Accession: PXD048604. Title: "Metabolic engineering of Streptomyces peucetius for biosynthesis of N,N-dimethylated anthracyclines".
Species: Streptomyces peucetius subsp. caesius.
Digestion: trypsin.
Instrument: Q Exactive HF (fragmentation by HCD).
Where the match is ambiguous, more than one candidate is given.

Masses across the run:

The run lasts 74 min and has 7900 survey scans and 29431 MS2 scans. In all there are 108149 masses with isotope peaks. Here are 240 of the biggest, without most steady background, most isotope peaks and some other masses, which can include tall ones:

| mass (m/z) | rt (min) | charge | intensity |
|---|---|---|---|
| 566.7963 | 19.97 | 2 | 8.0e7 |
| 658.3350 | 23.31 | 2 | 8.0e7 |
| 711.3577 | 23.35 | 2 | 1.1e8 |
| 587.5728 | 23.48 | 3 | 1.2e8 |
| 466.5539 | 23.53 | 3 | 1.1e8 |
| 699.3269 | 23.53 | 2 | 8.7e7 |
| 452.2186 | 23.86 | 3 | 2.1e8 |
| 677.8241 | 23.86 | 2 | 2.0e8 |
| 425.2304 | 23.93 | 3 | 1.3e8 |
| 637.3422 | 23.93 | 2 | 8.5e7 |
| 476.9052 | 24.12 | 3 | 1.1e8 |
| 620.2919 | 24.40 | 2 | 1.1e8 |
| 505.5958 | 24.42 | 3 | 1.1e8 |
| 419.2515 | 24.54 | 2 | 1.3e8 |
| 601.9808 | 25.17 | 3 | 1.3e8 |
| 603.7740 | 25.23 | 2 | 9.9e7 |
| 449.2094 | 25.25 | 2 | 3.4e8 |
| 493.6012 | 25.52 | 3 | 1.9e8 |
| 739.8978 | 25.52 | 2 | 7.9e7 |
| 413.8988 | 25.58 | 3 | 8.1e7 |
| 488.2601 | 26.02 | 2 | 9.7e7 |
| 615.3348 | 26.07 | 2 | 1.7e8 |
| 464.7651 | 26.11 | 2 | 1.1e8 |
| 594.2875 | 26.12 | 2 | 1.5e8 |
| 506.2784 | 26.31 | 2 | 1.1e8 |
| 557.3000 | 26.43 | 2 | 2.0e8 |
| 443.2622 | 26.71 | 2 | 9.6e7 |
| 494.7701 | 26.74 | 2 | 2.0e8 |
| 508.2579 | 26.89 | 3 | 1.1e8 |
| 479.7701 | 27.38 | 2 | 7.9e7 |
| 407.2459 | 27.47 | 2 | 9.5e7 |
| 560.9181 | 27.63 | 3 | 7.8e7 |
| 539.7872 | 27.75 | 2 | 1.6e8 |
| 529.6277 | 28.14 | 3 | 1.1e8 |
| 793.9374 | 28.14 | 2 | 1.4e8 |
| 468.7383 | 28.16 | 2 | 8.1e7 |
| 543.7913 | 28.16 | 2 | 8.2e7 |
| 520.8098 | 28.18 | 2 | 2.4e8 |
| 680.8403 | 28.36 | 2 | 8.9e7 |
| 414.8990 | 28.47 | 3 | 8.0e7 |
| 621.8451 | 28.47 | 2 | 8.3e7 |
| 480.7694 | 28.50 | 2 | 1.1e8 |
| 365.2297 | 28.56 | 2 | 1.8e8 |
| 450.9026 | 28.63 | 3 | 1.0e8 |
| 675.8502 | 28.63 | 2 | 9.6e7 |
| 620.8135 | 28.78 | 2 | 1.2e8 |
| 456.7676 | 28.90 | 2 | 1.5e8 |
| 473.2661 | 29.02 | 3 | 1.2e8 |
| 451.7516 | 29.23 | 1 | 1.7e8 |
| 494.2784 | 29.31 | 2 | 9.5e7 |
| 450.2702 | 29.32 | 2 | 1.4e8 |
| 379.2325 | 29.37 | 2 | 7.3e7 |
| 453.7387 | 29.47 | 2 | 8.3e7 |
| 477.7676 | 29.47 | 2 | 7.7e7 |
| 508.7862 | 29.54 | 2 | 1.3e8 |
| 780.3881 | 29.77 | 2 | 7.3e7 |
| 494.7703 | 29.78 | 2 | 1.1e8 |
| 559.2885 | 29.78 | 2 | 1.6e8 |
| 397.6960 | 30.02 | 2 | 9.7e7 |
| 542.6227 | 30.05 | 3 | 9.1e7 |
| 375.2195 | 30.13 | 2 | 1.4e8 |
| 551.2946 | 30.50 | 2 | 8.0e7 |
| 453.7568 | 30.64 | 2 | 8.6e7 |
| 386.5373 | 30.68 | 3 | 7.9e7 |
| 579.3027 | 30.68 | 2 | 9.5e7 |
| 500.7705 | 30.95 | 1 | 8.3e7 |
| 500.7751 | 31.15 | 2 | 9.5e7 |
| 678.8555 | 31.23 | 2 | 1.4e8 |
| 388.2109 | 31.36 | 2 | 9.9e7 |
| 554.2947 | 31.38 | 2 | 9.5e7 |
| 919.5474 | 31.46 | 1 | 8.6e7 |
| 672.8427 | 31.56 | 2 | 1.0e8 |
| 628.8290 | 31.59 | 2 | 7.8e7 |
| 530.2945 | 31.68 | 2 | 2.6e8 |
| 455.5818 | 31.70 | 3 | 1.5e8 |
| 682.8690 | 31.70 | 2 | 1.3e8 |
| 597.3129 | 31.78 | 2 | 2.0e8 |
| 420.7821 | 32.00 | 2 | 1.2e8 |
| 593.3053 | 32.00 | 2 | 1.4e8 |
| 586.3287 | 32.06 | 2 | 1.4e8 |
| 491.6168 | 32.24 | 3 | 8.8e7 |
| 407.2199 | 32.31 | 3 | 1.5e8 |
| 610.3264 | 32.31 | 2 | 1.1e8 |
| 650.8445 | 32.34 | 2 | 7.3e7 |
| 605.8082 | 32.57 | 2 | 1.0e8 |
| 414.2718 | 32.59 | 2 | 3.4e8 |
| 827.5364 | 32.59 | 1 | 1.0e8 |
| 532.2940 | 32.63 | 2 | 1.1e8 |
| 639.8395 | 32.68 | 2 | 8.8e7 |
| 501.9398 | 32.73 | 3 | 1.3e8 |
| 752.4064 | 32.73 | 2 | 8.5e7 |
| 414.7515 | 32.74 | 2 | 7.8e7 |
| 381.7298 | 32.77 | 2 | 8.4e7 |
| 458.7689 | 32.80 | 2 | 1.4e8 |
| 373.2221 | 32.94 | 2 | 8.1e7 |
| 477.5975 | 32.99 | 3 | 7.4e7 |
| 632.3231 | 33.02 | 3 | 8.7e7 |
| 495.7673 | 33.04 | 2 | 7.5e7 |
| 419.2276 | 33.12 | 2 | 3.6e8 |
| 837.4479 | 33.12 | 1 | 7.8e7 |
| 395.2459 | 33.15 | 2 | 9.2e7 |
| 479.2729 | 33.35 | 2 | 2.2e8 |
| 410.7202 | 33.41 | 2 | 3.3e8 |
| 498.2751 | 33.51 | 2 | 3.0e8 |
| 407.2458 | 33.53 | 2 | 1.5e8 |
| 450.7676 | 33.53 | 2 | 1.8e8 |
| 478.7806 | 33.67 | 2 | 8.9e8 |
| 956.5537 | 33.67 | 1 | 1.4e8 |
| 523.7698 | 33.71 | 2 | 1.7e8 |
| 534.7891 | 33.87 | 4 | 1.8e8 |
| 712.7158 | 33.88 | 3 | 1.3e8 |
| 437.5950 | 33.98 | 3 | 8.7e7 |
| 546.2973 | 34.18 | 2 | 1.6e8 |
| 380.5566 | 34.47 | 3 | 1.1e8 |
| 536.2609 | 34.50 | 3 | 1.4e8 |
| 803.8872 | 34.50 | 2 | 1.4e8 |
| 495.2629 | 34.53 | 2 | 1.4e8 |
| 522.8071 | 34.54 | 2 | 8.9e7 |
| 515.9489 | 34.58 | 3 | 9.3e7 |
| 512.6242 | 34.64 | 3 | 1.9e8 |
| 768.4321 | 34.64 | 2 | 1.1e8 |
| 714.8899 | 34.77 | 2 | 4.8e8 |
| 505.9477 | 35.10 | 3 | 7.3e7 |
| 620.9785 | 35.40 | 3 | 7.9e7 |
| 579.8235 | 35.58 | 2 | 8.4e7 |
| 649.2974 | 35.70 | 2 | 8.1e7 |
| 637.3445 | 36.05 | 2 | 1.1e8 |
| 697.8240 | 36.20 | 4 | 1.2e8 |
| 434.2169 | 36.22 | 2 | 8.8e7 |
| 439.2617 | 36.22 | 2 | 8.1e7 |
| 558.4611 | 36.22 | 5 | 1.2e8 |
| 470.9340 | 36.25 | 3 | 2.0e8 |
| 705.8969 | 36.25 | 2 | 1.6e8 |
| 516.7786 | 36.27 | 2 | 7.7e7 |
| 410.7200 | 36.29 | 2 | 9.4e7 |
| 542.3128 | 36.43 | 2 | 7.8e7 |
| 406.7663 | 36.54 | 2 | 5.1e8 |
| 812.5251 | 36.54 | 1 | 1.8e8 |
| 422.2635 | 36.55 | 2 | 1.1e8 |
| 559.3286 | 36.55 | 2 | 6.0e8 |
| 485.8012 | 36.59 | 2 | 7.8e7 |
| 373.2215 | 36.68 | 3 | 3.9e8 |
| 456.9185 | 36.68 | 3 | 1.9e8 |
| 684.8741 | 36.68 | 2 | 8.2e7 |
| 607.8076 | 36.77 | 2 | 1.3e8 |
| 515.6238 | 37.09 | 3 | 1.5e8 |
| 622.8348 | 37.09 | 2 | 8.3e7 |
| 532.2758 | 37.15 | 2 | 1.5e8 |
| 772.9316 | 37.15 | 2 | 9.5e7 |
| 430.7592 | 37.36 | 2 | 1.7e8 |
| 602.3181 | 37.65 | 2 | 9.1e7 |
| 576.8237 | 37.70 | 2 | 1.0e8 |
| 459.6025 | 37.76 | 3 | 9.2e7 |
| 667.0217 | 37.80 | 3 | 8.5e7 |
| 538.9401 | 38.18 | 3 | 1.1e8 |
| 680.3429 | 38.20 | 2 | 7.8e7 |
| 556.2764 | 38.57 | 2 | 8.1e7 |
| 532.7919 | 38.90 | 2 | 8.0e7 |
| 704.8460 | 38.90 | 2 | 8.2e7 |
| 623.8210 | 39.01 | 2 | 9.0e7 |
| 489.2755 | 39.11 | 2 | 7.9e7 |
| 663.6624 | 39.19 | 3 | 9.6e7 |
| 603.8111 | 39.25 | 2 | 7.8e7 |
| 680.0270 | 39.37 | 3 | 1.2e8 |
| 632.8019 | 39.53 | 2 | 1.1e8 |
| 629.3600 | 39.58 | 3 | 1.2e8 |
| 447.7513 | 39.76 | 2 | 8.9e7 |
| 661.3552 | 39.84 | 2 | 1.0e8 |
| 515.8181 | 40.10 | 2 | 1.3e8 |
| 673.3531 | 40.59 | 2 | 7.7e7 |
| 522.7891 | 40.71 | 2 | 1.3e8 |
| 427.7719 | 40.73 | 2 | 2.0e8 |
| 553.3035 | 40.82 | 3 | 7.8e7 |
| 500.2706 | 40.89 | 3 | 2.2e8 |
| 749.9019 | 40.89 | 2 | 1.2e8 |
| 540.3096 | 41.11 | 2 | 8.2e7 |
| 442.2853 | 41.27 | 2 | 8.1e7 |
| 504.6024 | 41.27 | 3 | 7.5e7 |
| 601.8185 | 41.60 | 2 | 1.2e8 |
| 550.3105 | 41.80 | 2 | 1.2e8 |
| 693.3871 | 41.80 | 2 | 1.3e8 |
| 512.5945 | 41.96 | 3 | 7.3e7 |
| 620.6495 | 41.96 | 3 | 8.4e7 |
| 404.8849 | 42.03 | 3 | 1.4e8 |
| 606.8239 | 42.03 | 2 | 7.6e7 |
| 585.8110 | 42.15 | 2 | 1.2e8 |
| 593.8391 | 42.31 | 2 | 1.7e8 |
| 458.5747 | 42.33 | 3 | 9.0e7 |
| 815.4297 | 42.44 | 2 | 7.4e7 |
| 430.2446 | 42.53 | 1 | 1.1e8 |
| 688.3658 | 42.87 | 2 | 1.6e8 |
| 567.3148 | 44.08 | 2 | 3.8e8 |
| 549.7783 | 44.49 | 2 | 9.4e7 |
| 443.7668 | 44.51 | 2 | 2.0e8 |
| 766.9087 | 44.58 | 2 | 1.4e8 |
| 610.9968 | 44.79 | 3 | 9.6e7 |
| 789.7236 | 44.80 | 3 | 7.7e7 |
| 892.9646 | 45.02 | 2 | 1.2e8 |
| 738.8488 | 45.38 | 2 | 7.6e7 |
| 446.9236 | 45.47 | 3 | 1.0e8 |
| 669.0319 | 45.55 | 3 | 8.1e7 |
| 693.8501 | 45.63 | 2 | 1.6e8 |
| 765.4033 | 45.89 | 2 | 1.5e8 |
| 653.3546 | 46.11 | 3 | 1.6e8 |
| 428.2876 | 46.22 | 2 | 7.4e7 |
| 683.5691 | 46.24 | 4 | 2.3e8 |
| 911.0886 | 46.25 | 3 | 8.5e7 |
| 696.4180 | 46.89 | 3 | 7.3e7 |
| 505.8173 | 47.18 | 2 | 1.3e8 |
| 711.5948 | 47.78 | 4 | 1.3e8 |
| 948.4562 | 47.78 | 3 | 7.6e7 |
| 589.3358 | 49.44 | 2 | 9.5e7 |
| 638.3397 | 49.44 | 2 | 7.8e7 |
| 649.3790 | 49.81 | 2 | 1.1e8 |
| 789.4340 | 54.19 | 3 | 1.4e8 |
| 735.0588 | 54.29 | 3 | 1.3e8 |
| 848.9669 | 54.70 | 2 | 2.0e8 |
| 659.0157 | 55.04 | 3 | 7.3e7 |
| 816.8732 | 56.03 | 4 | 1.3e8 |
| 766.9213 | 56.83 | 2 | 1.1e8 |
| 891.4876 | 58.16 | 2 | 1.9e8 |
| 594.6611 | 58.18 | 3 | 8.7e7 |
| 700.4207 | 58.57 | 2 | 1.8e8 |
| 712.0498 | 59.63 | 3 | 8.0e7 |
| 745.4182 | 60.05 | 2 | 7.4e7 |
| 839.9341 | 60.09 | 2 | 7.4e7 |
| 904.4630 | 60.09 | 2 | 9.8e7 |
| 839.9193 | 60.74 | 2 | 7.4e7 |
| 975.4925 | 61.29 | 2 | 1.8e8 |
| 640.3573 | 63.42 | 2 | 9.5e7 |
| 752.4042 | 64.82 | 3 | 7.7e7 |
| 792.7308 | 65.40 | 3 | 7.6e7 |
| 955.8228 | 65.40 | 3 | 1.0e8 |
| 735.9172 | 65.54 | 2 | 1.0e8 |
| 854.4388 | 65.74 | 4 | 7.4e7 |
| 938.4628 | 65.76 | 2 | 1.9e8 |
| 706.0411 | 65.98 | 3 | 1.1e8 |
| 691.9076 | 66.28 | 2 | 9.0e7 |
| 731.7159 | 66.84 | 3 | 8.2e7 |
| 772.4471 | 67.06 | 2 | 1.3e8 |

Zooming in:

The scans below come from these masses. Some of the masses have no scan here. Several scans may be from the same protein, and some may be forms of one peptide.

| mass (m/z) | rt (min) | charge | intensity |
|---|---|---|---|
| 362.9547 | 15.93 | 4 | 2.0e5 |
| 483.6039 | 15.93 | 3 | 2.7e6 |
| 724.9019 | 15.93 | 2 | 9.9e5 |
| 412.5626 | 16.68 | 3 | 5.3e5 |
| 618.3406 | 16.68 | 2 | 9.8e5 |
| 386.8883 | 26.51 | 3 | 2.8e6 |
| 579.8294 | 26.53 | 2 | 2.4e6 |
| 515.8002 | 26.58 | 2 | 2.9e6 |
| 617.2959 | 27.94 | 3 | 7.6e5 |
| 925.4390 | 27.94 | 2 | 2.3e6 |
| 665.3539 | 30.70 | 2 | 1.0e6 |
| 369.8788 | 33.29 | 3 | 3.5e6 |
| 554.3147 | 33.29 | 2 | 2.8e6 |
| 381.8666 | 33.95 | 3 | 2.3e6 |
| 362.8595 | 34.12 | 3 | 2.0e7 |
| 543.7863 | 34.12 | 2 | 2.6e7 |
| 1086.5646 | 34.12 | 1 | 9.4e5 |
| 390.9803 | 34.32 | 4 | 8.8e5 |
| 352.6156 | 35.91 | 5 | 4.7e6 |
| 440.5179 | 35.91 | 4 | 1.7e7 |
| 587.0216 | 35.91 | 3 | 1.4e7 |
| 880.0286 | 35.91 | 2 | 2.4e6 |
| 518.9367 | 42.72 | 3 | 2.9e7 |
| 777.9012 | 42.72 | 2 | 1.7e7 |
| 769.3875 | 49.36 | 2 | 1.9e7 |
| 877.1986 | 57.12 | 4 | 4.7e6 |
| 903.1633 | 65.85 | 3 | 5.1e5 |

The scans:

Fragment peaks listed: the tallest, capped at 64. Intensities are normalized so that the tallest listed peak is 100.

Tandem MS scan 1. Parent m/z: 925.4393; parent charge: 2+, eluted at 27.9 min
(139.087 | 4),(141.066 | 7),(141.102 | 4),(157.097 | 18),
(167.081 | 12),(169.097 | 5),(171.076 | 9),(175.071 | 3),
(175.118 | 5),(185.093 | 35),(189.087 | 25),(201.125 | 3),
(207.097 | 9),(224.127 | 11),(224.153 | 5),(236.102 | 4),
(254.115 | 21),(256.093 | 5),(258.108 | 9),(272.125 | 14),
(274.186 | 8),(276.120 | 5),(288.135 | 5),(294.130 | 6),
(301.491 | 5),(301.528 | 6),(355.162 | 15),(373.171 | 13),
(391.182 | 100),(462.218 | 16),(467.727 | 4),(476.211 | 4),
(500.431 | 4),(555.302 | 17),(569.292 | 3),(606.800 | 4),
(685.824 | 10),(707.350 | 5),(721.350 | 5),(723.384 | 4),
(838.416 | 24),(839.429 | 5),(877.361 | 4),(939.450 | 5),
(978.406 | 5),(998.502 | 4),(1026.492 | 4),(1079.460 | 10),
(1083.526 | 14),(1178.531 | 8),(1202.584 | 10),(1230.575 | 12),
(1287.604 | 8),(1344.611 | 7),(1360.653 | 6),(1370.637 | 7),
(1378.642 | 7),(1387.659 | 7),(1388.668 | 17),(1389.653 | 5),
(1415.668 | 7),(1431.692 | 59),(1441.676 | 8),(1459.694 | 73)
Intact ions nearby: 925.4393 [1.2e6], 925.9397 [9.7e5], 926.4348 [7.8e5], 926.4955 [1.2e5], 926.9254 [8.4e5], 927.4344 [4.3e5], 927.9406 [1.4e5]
Peptide: VGNQRPADTSGFGTAPSST - high, 99%
Marked peaks:
391.18  y4
1459.69  b15
1431.69  a15
185.09  internal PS
189.09  y2-H2O
838.42  b8
254.12  b3-NH3
157.10  b2
555.30  b5
1388.67  b14
462.22  y5
272.13  internal PSS
1083.53  b11
373.17  y4-H2O
1230.58  b12
167.08  internal PS-H2O
685.82  b14-H2O²⁺
1202.58  a12
207.10  y2
1287.60  b13
1441.68  b15-H2O
1370.64  b14-H2O
294.13  y3
1360.65  a14
939.45  b9
276.12  y3-H2O
169.10  internal PA
721.35  b15-H2O²⁺
139.09  b2-H2O
141.10  internal PA-CO
1026.49  b10
998.50  a10
723.38  b7
606.80  b12-H2O²⁺
175.07  internal SS

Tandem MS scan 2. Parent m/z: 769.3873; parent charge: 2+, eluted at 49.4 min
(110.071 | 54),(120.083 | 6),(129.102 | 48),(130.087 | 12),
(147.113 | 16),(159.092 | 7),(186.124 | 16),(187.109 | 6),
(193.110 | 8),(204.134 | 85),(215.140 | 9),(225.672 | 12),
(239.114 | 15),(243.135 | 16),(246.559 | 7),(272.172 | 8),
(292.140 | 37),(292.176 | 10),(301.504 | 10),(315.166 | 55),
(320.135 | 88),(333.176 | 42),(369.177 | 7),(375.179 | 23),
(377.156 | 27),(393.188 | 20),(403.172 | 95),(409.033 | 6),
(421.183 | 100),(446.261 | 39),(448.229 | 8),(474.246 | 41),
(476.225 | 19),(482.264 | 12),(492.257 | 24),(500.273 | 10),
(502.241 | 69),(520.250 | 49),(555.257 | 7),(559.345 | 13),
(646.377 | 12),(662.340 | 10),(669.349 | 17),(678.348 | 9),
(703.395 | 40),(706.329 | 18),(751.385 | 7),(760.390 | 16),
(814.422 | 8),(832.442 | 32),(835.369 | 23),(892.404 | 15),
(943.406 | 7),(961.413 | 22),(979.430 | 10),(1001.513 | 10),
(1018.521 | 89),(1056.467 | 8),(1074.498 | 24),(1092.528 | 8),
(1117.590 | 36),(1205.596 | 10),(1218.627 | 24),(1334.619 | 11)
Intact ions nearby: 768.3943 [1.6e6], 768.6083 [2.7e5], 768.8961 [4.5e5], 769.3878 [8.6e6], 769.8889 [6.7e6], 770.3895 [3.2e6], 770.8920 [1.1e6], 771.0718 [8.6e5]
Peptide: (-17.03)-QAHTVWEGSLLEGK - high, 99%
Marked peaks:
421.18  b4
403.17  b4-H2O
1018.52  y9
320.14  b3
204.13  y2
502.24  b5-H2O
315.17  y3-H2O
110.07  H immonium
520.25  b5
129.10  y1-H2O
333.18  y3
703.40  y7
446.26  y4
292.14  a3
1117.59  y10
832.44  y8
492.26  a5
1218.63  y11
1074.50  b10-H2O
835.37  b7
961.41  b9-H2O
393.19  a4
706.33  b6
669.35  y12-H2O²⁺
147.11  y1
186.12  y2-H2O
243.14  internal LE
760.39  p-H2O²⁺
239.11  internal HT
892.40  b8
559.35  y5
646.38  y6
130.09  y1-NH3
1334.62  b12
979.43  b9
1205.60  b11
215.14  internal LE-CO
678.35  y12²⁺
1092.53  b10
814.42  y8-H2O
159.09  W immonium
187.11  y2-NH3

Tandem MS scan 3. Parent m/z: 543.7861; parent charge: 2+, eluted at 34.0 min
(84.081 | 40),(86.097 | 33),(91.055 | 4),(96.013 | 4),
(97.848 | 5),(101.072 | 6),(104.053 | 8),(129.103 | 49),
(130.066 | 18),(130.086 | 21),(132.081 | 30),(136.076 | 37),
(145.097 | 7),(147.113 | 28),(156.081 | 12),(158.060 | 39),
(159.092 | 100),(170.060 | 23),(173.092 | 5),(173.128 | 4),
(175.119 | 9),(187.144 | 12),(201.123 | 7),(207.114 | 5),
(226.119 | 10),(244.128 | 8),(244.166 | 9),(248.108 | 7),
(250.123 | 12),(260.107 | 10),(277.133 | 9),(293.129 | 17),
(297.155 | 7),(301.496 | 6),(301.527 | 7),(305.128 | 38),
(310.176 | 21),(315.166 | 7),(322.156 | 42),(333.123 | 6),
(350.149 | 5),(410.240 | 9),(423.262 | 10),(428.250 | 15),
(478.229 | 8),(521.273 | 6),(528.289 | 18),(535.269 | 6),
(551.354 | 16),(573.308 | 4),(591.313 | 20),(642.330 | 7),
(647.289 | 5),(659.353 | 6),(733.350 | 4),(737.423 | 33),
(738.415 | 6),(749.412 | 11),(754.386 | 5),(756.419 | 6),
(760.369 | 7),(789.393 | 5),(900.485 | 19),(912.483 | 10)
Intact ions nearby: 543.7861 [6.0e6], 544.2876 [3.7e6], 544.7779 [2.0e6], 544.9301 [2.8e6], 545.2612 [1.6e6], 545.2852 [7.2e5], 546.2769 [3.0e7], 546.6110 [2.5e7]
Peptide: WYADKLYK - high, 99%
Marked peaks:
159.09  W immonium
129.10  y1-H2O
322.16  a2
84.08  K-NH3 immonium
136.08  Y immonium
737.42  y6
86.10  L/I immonium
147.11  y1
130.09  y1-NH3
310.18  y2
900.49  y7
551.35  y4
428.25  internal ADKL
423.26  y3
478.23  internal YADK
760.37  b6-NH3
315.17  internal ADK
535.27  p-NH3²⁺
647.29  b5-NH3
350.15  b2

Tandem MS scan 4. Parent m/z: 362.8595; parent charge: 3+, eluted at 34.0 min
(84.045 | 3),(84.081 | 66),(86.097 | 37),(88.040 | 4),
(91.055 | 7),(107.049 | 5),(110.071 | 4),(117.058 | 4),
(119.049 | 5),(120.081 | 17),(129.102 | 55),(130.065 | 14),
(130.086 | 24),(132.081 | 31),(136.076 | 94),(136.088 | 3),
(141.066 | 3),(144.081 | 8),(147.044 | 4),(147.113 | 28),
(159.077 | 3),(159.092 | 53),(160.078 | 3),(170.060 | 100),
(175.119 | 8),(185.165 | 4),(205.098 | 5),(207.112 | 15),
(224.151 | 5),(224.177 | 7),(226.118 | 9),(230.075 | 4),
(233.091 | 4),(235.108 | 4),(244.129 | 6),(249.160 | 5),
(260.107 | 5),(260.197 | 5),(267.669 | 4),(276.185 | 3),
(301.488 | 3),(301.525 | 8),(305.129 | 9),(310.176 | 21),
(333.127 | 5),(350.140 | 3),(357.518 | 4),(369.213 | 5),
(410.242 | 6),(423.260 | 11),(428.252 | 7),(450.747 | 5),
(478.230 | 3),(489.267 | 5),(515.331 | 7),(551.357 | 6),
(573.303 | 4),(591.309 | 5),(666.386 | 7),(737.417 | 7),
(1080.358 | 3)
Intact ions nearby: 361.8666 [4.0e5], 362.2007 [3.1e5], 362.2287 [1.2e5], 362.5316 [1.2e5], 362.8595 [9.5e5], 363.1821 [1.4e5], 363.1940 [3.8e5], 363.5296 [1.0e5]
Same neutral mass as scan 3, at another charge and at about the same time. Recurring here: that scan's y1, y2, y3, y4 and y6.
Peptide: WYADKLYK - high, 99%
Marked peaks:
136.08  Y immonium
84.08  K-NH3 immonium
129.10  y1-H2O
159.09  W immonium
86.10  L/I immonium
147.11  y1
130.09  y1-NH3
310.18  y2
423.26  y3
428.25  internal ADKL
666.39  y5
737.42  y6
551.36  y4
450.75  y7²⁺
369.21  y6²⁺
88.04  D immonium
267.67  y4-NH3²⁺
276.19  y4²⁺
478.23  internal YADK

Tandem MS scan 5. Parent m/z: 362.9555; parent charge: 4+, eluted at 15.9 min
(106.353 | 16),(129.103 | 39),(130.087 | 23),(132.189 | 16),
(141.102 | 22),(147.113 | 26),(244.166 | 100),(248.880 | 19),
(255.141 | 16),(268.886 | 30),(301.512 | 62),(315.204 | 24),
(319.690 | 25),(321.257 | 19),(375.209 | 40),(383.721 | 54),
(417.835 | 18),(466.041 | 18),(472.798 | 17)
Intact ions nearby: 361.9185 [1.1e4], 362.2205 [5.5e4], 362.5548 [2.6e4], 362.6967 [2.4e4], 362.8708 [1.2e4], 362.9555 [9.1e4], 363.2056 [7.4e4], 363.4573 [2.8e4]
Peptide: GRKPQQAPAAEAPK - fairly high, 90%
Marked peaks:
244.17  y2
383.72  b7²⁺
375.21  b7-NH3²⁺
129.10  y1-H2O
147.11  y1
315.20  y3
130.09  y1-NH3

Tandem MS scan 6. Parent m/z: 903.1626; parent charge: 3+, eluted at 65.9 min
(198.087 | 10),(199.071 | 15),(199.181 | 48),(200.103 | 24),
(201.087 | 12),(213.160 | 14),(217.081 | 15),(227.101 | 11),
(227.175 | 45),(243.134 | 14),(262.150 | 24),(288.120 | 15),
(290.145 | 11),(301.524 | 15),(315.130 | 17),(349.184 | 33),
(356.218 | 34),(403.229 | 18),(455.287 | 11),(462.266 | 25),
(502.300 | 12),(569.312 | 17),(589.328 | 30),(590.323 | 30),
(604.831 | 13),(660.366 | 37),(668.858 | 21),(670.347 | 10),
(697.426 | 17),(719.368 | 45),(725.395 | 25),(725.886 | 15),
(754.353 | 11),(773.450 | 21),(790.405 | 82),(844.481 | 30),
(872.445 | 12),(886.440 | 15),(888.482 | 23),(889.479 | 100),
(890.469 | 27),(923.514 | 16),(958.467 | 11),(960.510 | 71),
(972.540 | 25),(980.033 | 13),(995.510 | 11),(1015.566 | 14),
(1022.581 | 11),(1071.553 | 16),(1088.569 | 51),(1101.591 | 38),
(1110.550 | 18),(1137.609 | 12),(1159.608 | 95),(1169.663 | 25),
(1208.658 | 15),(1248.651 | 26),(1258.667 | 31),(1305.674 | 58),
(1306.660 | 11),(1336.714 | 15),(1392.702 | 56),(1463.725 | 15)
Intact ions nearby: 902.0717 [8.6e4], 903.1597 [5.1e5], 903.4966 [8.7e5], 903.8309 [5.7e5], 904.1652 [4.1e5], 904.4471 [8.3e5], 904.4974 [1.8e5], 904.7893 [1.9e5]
Peptide: ILEVKNPEVDAQLVAQAVAEQLSSR - high, 99%
Marked peaks:
889.48  y8
1159.61  y11
790.41  y7
960.51  y9
1088.57  y10
199.18  a2
227.18  b2
719.37  y6
356.22  b3
349.18  y3
1258.67  y12
590.32  y5
462.27  y4
725.40  b13²⁺
262.15  y2
200.10  internal AQ
668.86  b12²⁺
697.43  b6
315.13  internal DAQ
569.31  b10²⁺
923.51  b8
1071.55  y10-NH3
1208.66  b11
1336.71  b12
213.16  internal LV
243.13  internal LE
604.83  b11²⁺
1137.61  b10
872.45  y8-NH3
201.09  internal AE
1022.58  b9
227.10  internal PE
455.29  b4

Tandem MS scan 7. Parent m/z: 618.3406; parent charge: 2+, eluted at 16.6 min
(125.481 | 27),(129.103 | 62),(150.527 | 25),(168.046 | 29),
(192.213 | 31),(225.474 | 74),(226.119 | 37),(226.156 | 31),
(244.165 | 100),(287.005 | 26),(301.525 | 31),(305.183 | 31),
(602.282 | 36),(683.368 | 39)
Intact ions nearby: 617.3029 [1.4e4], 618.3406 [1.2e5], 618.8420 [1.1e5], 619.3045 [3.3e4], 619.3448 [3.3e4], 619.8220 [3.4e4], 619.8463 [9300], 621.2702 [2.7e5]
Peptide: KPQQAPAAEAPK - fairly high, 90%
Marked peaks:
244.17  y2
129.10  y1-H2O
683.37  y7
226.16  b2

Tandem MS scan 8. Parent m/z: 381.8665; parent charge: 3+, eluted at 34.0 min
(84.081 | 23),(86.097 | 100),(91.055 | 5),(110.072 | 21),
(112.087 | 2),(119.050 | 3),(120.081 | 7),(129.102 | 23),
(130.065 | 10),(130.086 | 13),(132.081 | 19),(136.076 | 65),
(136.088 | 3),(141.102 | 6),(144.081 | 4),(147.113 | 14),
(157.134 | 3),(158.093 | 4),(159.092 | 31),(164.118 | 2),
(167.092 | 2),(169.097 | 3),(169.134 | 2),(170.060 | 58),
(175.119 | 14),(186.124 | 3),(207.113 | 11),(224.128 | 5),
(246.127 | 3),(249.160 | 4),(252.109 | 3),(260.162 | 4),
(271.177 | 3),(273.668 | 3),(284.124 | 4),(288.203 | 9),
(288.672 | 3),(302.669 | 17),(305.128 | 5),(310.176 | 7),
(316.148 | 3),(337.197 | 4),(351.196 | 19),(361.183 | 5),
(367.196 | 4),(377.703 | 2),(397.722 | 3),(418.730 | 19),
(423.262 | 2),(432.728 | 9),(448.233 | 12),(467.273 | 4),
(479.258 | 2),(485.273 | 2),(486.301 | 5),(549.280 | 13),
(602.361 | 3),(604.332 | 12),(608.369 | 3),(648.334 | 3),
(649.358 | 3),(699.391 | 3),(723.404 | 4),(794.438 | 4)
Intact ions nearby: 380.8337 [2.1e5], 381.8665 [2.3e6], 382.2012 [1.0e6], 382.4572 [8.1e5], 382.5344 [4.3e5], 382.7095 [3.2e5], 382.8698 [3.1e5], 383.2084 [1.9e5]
Compared with scan 3, this peptide measures about 57.02 Da heavier. Recurring here: scan 3's y1, y2 and y3. Moved by the same mass: scan 3's y4 to 608.37, y6 to 794.44.
Peptide: WYADK(+57.02)LYK - medium, 70%; something else - very low, 30%
Marked peaks:
86.10  L/I immonium
136.08  Y immonium
159.09  W immonium
84.08  K-NH3 immonium
129.10  y1-H2O
147.11  y1
130.09  y1-NH3
310.18  y2
723.40  y5
794.44  y6
397.72  y6²⁺
608.37  y4
423.26  y3
485.27  internal ADK(+57.02)L
479.26  y7²⁺

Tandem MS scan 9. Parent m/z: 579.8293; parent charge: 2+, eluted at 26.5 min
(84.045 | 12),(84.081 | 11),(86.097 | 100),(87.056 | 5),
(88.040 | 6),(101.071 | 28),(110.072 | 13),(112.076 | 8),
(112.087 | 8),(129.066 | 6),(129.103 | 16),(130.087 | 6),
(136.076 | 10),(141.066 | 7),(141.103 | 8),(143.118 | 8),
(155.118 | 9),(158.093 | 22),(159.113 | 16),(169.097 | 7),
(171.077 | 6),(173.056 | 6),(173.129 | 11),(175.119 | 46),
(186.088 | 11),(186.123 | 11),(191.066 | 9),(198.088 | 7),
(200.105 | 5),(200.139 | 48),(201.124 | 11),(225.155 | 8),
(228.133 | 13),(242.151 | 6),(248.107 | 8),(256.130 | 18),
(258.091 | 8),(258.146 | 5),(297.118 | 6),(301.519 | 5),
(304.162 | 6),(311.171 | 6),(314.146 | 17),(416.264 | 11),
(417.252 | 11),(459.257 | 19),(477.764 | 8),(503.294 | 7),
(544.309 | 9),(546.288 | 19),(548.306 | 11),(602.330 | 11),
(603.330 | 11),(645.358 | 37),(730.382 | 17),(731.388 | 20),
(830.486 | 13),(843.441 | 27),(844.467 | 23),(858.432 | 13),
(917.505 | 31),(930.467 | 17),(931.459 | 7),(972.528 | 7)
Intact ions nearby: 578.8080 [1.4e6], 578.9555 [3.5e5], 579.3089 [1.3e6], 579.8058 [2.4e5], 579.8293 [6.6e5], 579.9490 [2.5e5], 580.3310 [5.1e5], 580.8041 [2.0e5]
Peptide: AGISK(+57.02)VEIER - medium, 75%; something else - very low, 25%
Marked peaks:
86.10  L/I immonium
175.12  y1
645.36  y5
917.51  y7
101.07  a2
158.09  y1-NH3
546.29  y4
459.26  y7²⁺
84.05  E-H2O immonium
417.25  y3
544.31  y9²⁺
112.09  R-NH3 immonium
304.16  y2
242.15  b3
129.07  b2
311.17  b4-H2O
258.15  internal GIS

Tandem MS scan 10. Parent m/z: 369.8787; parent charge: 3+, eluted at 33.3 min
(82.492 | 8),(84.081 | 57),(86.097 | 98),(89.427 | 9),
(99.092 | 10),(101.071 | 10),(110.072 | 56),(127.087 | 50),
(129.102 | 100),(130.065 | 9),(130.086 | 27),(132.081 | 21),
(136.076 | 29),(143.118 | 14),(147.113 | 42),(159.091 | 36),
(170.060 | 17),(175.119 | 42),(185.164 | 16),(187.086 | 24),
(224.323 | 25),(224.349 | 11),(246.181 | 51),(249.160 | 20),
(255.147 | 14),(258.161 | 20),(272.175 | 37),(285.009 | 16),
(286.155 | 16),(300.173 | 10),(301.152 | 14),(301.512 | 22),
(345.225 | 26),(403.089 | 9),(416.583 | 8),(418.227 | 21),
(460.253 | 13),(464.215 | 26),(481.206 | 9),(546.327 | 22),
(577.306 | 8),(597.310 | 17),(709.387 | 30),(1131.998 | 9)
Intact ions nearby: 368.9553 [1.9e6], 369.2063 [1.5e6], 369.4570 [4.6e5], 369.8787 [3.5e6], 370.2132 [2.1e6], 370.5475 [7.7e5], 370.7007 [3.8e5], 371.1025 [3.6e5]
Peptide: VWIYKGDVK - high, 98%
Marked peaks:
129.10  y1-H2O
86.10  L/I immonium
84.08  K-NH3 immonium
246.18  y2
147.11  y1
159.09  W immonium
709.39  y6
136.08  Y immonium
130.09  y1-NH3
464.22  internal YKGD
546.33  y5
418.23  y4
258.16  a2
286.16  b2
301.15  internal KGD

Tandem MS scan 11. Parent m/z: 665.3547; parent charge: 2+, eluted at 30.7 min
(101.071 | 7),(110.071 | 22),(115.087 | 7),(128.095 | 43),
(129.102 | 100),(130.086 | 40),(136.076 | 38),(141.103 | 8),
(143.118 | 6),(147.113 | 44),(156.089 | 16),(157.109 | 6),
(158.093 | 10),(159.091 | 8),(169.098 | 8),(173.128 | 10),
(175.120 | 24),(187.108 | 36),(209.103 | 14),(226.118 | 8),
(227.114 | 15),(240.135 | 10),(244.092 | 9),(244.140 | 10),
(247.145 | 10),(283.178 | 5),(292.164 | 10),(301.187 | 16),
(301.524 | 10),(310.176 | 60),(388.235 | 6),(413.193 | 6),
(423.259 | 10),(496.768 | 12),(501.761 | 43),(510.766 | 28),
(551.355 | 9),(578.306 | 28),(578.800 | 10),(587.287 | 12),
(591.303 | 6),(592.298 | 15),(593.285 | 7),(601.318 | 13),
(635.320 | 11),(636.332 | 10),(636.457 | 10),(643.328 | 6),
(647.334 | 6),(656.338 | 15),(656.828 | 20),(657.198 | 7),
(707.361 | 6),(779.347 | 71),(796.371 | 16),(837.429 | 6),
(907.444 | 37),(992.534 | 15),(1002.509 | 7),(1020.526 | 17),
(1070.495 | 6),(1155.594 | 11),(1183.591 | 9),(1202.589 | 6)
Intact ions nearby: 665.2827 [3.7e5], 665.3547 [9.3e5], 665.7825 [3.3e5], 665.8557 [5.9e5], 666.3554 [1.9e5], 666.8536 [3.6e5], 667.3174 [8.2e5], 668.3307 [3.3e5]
Against scan 3, the neutral mass is about 243.14 Da heavier. Recurring here: scan 3's y1, y2, y3 and y4. Moved by the same mass: scan 3's b2 to 593.29 (b4 here).
Peptide: SRWYADKLYK - high, 99%
Marked peaks:
129.10  y1-H2O
779.35  b6
310.18  y2
147.11  y1
501.76  b8-H2O²⁺
130.09  y1-NH3
136.08  Y immonium
907.44  b7
510.77  b8²⁺
1020.53  b8
992.53  a8
227.11  b2-NH3
592.30  b9²⁺
1155.59  a9
292.16  y2-H2O
423.26  y3
244.14  b2
551.36  y4
1183.59  b9
159.09  W immonium
593.29  b4
1002.51  b8-H2O
413.19  b3-NH3

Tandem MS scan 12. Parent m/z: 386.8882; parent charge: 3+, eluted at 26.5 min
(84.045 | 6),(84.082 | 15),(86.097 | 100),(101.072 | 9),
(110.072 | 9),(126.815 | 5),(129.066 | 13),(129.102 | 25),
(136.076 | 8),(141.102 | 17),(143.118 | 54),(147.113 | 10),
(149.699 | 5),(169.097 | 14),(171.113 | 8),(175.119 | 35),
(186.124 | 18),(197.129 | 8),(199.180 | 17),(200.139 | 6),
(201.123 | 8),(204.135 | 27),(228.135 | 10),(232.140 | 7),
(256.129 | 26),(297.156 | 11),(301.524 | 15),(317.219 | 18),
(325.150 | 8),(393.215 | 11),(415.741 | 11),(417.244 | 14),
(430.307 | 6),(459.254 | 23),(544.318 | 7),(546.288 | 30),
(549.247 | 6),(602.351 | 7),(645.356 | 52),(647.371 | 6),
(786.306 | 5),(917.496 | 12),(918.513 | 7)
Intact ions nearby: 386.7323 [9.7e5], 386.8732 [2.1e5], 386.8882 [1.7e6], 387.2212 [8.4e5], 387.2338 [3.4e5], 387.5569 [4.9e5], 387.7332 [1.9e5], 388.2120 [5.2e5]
Peptide: AGISK(+57.02)VEIER - fairly high, 90%
Marked peaks:
86.10  L/I immonium
143.12  internal GI-CO
645.36  y5
175.12  y1
546.29  y4
459.25  y7²⁺
417.24  y3
129.07  b2
917.50  y7
415.74  y6²⁺
101.07  a2
201.12  internal IS
171.11  internal GI
544.32  y9²⁺
84.05  E-H2O immonium

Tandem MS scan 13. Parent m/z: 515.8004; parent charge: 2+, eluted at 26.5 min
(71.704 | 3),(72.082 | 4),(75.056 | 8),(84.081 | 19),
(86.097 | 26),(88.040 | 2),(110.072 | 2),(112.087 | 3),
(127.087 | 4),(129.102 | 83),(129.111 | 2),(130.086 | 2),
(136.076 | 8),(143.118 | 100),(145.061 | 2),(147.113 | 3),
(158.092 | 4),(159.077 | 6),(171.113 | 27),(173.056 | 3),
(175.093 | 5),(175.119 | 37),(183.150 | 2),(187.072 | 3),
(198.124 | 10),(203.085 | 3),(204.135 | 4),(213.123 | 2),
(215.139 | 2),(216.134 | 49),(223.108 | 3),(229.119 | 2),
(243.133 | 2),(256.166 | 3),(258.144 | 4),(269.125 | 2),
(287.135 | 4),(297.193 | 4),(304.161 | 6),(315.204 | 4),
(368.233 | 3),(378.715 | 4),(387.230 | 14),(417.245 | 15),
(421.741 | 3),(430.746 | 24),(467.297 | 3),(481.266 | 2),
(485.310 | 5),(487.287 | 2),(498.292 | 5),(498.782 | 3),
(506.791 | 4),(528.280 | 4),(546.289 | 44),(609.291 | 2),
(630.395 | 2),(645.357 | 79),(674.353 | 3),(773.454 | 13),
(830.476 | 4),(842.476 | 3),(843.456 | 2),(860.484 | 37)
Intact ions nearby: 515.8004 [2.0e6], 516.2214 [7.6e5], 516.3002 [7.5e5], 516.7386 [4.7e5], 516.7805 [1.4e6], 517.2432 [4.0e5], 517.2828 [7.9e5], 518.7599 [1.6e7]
Compared with scan 12, this peptide measures about 128.06 Da lighter. Recurring here: scan 12's y1, y3, y4 and y5.
Peptide: GISKVEIER - high, 99%
Marked peaks:
143.12  a2
645.36  y5
216.13  internal SK
546.29  y4
860.48  y7
175.12  y1
171.11  b2
86.10  L/I immonium
430.75  y7²⁺
84.08  K-NH3 immonium
417.25  y3
387.23  y6²⁺
773.45  y6
198.12  internal SK-H2O
304.16  y2
485.31  b5
378.72  y6-NH3²⁺
158.09  y1-NH3
528.28  y4-H2O
315.20  internal SKV
297.19  internal SKV-H2O
258.14  b3
506.79  p-H2O²⁺
287.14  y2-NH3
72.08  V immonium
467.30  b5-H2O
842.48  y7-H2O
368.23  b4-H2O
421.74  y7-H2O²⁺
112.09  R-NH3 immonium
243.13  internal EI
843.46  y7-NH3
215.14  internal EI-CO
487.29  y8²⁺
229.12  internal VE

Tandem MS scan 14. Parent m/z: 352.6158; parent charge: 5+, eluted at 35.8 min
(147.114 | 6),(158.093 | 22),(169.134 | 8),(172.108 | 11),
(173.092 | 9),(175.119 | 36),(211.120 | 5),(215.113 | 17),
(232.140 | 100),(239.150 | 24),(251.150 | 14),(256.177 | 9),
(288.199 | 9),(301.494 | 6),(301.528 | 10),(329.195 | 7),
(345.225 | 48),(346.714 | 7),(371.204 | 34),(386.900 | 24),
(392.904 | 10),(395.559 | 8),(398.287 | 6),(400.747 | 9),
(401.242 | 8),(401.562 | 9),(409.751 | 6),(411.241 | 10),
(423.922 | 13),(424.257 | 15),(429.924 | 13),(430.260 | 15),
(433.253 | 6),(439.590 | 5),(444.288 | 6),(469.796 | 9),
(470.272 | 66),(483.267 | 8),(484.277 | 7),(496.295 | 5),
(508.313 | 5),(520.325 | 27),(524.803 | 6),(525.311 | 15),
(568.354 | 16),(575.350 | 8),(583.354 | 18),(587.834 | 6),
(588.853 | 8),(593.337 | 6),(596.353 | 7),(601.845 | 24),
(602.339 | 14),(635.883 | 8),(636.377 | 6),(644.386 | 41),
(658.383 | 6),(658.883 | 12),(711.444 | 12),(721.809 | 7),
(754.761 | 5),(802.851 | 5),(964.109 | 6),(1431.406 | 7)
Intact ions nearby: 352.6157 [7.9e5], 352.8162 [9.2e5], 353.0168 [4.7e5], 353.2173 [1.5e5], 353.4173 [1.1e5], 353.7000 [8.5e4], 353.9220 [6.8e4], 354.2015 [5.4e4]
Peptide: VRVDIHTARPGIVIGR - high, 99%
Marked peaks:
232.14  y2
470.27  b4
345.23  y3
175.12  y1
371.20  internal RVD
520.33  y10²⁺
239.15  b2-NH3
601.85  b11²⁺
158.09  y1-NH3
583.35  b5
215.11  y2-NH3
251.15  internal IH
711.44  y7
411.24  b7²⁺
392.90  y11³⁺
256.18  b2
401.56  b11³⁺
469.80  y9²⁺
173.09  internal TA
588.85  y11²⁺
329.20  internal TAR
593.34  b11-NH3²⁺
658.38  b12²⁺
524.80  b9²⁺
444.29  y4
636.38  y12-H2O²⁺

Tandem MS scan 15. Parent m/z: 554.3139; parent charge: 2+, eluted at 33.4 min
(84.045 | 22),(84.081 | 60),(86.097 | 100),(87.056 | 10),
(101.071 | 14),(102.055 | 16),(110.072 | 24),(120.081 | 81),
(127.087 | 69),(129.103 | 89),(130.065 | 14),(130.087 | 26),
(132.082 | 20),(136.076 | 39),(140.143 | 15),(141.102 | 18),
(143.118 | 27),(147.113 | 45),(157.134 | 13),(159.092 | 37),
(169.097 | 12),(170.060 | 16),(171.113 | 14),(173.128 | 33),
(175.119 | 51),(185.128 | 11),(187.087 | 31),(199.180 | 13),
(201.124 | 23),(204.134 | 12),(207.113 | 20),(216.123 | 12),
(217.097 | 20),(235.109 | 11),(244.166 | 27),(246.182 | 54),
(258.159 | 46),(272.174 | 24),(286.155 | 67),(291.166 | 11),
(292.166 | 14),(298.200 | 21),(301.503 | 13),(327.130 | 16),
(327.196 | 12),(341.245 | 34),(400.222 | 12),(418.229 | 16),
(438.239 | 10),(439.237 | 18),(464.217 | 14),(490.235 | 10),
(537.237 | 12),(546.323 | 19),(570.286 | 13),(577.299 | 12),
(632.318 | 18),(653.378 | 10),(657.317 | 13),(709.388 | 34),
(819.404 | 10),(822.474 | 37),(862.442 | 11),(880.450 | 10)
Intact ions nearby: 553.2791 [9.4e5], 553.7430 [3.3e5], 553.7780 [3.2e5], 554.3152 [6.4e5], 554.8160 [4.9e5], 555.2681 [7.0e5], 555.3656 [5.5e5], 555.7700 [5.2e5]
Same neutral mass as scan 10, in a different charge state and at about the same time. The peaks in common include scan 10's b2, y1, y2, y4, y5 and y6.
Peptide: VWIYKGDVK - high, 98%
Marked peaks:
86.10  L/I immonium
129.10  y1-H2O
286.16  b2
84.08  K-NH3 immonium
246.18  y2
258.16  a2
147.11  y1
136.08  Y immonium
159.09  W immonium
822.47  y7
709.39  y6
130.09  y1-NH3
546.32  y5
418.23  y4
464.22  internal YKGD
400.22  y4-H2O
862.44  b7

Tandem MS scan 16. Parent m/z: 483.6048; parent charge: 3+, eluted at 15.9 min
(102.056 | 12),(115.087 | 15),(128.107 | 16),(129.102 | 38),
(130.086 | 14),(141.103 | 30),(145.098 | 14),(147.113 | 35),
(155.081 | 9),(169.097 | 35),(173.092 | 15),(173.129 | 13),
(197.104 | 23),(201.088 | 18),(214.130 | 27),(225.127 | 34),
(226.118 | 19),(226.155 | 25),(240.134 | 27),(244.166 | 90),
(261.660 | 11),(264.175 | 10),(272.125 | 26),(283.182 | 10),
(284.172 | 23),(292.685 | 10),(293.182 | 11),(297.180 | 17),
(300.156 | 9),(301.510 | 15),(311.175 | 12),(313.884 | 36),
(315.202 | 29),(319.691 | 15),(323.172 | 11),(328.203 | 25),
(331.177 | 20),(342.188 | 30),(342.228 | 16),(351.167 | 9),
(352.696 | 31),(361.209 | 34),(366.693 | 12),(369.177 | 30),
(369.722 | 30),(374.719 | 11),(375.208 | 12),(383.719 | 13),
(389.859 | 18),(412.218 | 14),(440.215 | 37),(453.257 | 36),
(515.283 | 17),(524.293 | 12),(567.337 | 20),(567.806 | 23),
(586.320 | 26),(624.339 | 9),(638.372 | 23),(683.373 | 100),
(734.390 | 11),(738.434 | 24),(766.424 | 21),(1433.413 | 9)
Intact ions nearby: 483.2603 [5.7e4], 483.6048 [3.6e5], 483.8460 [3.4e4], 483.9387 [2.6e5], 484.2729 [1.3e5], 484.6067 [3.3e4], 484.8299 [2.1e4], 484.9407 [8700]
Same neutral mass as scan 5, at another charge and at about the same time. The peaks in common include that scan's b7²⁺, y1, y2 and y3.
Peptide: GRKPQQAPAAEAPK - fairly high, 90%; GRKPQAQPAAEAPK - very low, 5%
Marked peaks (top candidate):
683.37  y7
244.17  y2
129.10  y1-H2O
440.22  internal PAAEA
147.11  y1
342.19  y7²⁺
369.18  internal PAAE
315.20  y3
240.13  internal APA
214.13  b2
272.13  internal AAE
586.32  y6
226.16  y2-H2O
738.43  a7
284.17  b5²⁺
567.81  b11²⁺
197.10  b2-NH3
766.42  b7
567.34  b5
515.28  y5
342.23  b3
130.09  y1-NH3
383.72  b7²⁺
375.21  b7-NH3²⁺
102.06  E immonium
374.72  b7-H2O²⁺

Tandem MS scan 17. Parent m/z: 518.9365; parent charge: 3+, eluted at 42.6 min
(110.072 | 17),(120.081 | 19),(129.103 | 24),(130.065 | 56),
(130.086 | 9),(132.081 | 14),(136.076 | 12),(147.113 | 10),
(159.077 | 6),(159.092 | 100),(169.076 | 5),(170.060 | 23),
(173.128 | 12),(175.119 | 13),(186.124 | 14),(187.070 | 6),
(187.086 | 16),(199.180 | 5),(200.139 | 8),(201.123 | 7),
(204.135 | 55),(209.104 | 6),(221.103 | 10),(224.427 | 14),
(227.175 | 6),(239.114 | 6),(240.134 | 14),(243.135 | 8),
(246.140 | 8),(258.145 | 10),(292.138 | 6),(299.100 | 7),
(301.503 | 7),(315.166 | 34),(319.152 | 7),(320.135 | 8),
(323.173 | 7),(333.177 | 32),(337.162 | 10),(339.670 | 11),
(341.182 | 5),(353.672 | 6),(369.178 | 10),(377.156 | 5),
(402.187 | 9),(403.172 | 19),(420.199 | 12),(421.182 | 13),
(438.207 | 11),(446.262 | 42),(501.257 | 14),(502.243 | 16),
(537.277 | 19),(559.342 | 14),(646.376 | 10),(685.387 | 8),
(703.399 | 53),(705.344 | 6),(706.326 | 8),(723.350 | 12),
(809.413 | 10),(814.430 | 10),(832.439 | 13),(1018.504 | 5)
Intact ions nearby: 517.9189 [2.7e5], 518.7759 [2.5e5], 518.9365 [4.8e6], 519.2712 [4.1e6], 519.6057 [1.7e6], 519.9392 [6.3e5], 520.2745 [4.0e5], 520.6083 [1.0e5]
Relative to scan 2, the neutral mass is about 17.03 Da heavier. Shared peaks include that scan's y2, y3, y4, y5, y6, y7, y8 and y9. Shifted by that mass: scan 2's b3 to 337.16, b4 to 438.21, b5 to 537.28, b6 to 723.35.
Peptide: QAHTVWEGSLLEGK - high, 99%
Marked peaks:
159.09  W immonium
204.14  y2
703.40  y7
446.26  y4
315.17  y3-H2O
333.18  y3
129.10  y1-H2O
537.28  b5
110.07  H immonium
559.34  y5
240.13  internal GSL-H2O
501.26  y9-NH3²⁺
186.12  y2-H2O
421.18  b4-NH3
832.44  y8
173.13  internal TV-CO
723.35  b6
420.20  b4-H2O
438.21  b4
258.15  internal GSL
646.38  y6
221.10  internal HT-H2O
147.11  y1
337.16  b3
814.43  y8-H2O
130.09  y1-NH3
320.14  b3-NH3
243.14  internal LE
685.39  y7-H2O
706.33  b6-NH3
201.12  internal TV
319.15  b3-H2O
227.18  internal LL
159.08  internal EG-CO
187.07  internal EG
705.34  b6-H2O
239.11  internal HT
209.10  internal AH
353.67  b6-NH3²⁺
1018.50  y9
199.18  internal LL-CO

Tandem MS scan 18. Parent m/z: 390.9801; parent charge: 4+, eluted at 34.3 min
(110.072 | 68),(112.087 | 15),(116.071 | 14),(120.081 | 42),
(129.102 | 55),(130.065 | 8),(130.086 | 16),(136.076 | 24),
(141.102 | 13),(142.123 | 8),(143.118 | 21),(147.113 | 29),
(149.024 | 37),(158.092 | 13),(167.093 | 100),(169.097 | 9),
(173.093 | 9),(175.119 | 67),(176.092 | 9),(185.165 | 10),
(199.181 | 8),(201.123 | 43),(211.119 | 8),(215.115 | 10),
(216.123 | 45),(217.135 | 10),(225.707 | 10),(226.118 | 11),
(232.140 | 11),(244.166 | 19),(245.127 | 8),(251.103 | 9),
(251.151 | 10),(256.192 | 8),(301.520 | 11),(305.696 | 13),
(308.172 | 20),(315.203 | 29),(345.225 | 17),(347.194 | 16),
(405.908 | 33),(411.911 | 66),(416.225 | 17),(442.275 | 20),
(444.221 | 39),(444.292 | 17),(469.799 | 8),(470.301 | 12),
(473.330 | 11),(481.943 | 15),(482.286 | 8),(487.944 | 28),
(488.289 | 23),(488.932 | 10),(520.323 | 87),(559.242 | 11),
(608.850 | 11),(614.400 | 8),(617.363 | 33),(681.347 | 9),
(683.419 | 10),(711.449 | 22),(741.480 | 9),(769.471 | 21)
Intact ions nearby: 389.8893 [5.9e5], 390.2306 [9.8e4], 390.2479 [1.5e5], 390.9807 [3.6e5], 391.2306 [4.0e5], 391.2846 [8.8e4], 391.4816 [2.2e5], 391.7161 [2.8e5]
Peptide: VDIH(+57.02)TARPGIVIGR - low, 45%; (+57.02)-VDIHTARPGIVIGR - very low, 30%; something else - very low, 25%
Marked peaks (top candidate):
520.32  y10²⁺
110.07  H immonium
175.12  y1
411.91  y11³⁺
617.36  y11²⁺
487.94  y13³⁺
711.45  y7
345.23  y3
444.29  y4
112.09  R-NH3 immonium
158.09  y1-NH3
232.14  y2
215.12  y2-NH3
614.40  y6
469.80  y9²⁺

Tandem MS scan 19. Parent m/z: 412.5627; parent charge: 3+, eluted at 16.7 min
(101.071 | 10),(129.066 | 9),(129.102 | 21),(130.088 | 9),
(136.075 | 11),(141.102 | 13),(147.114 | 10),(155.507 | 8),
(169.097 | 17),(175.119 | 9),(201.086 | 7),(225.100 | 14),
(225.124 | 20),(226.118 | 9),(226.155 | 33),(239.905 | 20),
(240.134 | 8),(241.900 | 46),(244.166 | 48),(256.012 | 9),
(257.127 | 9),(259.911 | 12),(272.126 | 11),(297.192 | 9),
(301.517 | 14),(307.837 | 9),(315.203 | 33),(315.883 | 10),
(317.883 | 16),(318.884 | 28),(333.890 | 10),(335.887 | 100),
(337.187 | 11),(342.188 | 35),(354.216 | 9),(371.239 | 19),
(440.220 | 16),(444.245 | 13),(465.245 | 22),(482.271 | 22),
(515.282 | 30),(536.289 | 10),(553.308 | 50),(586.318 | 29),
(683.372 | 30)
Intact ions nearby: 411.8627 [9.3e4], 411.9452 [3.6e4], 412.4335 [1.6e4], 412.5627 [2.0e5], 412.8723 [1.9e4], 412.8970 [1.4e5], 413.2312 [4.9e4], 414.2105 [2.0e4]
Same neutral mass as scan 7, at another charge and at about the same time. The peaks in common include scan 7's b2, y2 and y7.
Peptide: KPQQAPAAEAPK - high, 99%
Marked peaks:
553.31  b5
244.17  y2
342.19  y7²⁺
315.20  y3
226.16  b2
683.37  y7
515.28  y5
586.32  y6
482.27  b4
465.25  b4-NH3
129.10  y1-H2O
169.10  b3-NH3²⁺
444.25  y4
337.19  b3-NH3
272.13  internal AAE
147.11  y1
536.29  b5-NH3
101.07  Q immonium
354.22  b3
297.19  y3-H2O
226.12  internal PQ
130.09  y1-NH3
240.13  internal APA
201.09  internal AE

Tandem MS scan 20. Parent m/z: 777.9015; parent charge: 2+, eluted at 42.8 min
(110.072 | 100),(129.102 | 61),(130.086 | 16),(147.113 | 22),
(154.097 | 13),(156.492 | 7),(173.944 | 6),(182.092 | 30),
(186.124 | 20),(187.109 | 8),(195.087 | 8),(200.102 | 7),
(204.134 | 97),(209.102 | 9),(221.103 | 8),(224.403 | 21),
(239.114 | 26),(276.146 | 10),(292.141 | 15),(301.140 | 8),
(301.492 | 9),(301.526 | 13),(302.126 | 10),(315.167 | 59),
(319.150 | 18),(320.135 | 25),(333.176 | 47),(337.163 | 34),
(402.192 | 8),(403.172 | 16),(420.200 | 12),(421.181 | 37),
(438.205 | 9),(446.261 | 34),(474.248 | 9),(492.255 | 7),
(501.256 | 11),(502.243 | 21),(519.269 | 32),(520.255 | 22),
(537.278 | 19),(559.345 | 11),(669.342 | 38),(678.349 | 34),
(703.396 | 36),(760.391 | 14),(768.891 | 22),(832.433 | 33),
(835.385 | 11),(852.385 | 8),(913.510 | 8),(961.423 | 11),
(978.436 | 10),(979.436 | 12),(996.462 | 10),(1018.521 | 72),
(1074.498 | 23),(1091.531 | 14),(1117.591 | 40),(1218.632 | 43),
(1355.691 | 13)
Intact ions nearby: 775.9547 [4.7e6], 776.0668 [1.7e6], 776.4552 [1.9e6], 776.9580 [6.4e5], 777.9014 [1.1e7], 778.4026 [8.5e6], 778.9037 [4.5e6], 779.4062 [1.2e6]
The same neutral mass as scan 17, in a different charge state and at about the same time. The peaks in common include scan 17's y1, y2, y3, y4, y5, y7, y8 and y9.
Peptide: QAHTVWEGSLLEGK - high, 99%
Marked peaks:
110.07  H immonium
204.13  y2
1018.52  y9
129.10  y1-H2O
315.17  y3-H2O
333.18  y3
1218.63  y11
1117.59  y10
669.34  y12-H2O²⁺
421.18  b4-NH3
703.40  y7
337.16  b3
446.26  y4
678.35  y12²⁺
832.43  y8
519.27  b5-H2O
182.09  b2-H2O
239.11  internal HT
320.14  b3-NH3
147.11  y1
768.89  p-H2O²⁺
520.26  b5-NH3
186.12  y2-H2O
537.28  b5
319.15  b3-H2O
130.09  y1-NH3
1091.53  b10-H2O
1355.69  y12
979.44  b9-NH3
420.20  b4-H2O
835.39  b7-NH3
559.35  y5
501.26  y9-NH3²⁺
996.46  b9
978.44  b9-H2O
209.10  internal AH
438.21  b4
187.11  y2-NH3
221.10  internal HT-H2O
200.10  b2

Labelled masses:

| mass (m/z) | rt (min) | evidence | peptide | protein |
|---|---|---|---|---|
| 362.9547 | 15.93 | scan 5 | GRKPQQAPAAEAPK | rpsC |
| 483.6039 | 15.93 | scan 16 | GRKPQQAPAAEAPK | rpsC |
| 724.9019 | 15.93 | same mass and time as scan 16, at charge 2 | GRKPQQAPAAEAPK | rpsC |
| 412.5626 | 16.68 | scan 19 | KPQQAPAAEAPK | rpsC |
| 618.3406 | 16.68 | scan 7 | KPQQAPAAEAPK | rpsC |
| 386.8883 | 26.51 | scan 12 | AGISK(+57.02)VEIER | rpsC |
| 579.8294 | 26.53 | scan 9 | AGISK(+57.02)VEIER (uncertain) | rpsC, if the peptide is right |
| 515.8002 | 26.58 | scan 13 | GISKVEIER | rpsC |
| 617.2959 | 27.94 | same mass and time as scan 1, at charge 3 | VGNQRPADTSGFGTAPSST | - |
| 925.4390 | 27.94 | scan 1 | VGNQRPADTSGFGTAPSST | - |
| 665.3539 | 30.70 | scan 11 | SRWYADKLYK | rpsC |
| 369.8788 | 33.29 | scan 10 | VWIYKGDVK | rpsC |
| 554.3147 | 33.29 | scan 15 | VWIYKGDVK | rpsC |
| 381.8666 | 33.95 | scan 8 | WYADK(+57.02)LYK (uncertain) | rpsC, if the peptide is right |
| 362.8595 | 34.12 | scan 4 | WYADKLYK | rpsC |
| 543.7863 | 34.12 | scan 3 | WYADKLYK | rpsC |
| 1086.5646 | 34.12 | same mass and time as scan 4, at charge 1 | WYADKLYK | rpsC |
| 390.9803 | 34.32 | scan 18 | VDIH(+57.02)TARPGIVIGR (only a guess) | rpsC, if the peptide is right |
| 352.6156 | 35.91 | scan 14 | VRVDIHTARPGIVIGR | rpsC |
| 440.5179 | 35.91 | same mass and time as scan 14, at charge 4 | VRVDIHTARPGIVIGR | rpsC |
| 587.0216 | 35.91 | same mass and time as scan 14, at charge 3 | VRVDIHTARPGIVIGR | rpsC |
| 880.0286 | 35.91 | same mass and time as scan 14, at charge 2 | VRVDIHTARPGIVIGR | rpsC |
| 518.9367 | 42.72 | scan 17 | QAHTVWEGSLLEGK | - |
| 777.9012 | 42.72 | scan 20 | QAHTVWEGSLLEGK | - |
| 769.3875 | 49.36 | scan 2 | (-17.03)-QAHTVWEGSLLEGK | - |
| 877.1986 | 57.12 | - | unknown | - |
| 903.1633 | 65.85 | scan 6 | ILEVKNPEVDAQLVAQAVAEQLSSR | rpsC |

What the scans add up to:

- Scans 3, 4, 5, 6, 7, 10, 11, 12, 13, 14, 15, 16 and 19: 9 peptides of Small ribosomal subunit protein uS3 (rpsC, A0ABY6ID65). These scans cover residues 20-29, 49-58, 63-78, 102-126, 199-207 and 246-259 of its 276 residues. Scans 8, 9 and 18 may belong here too.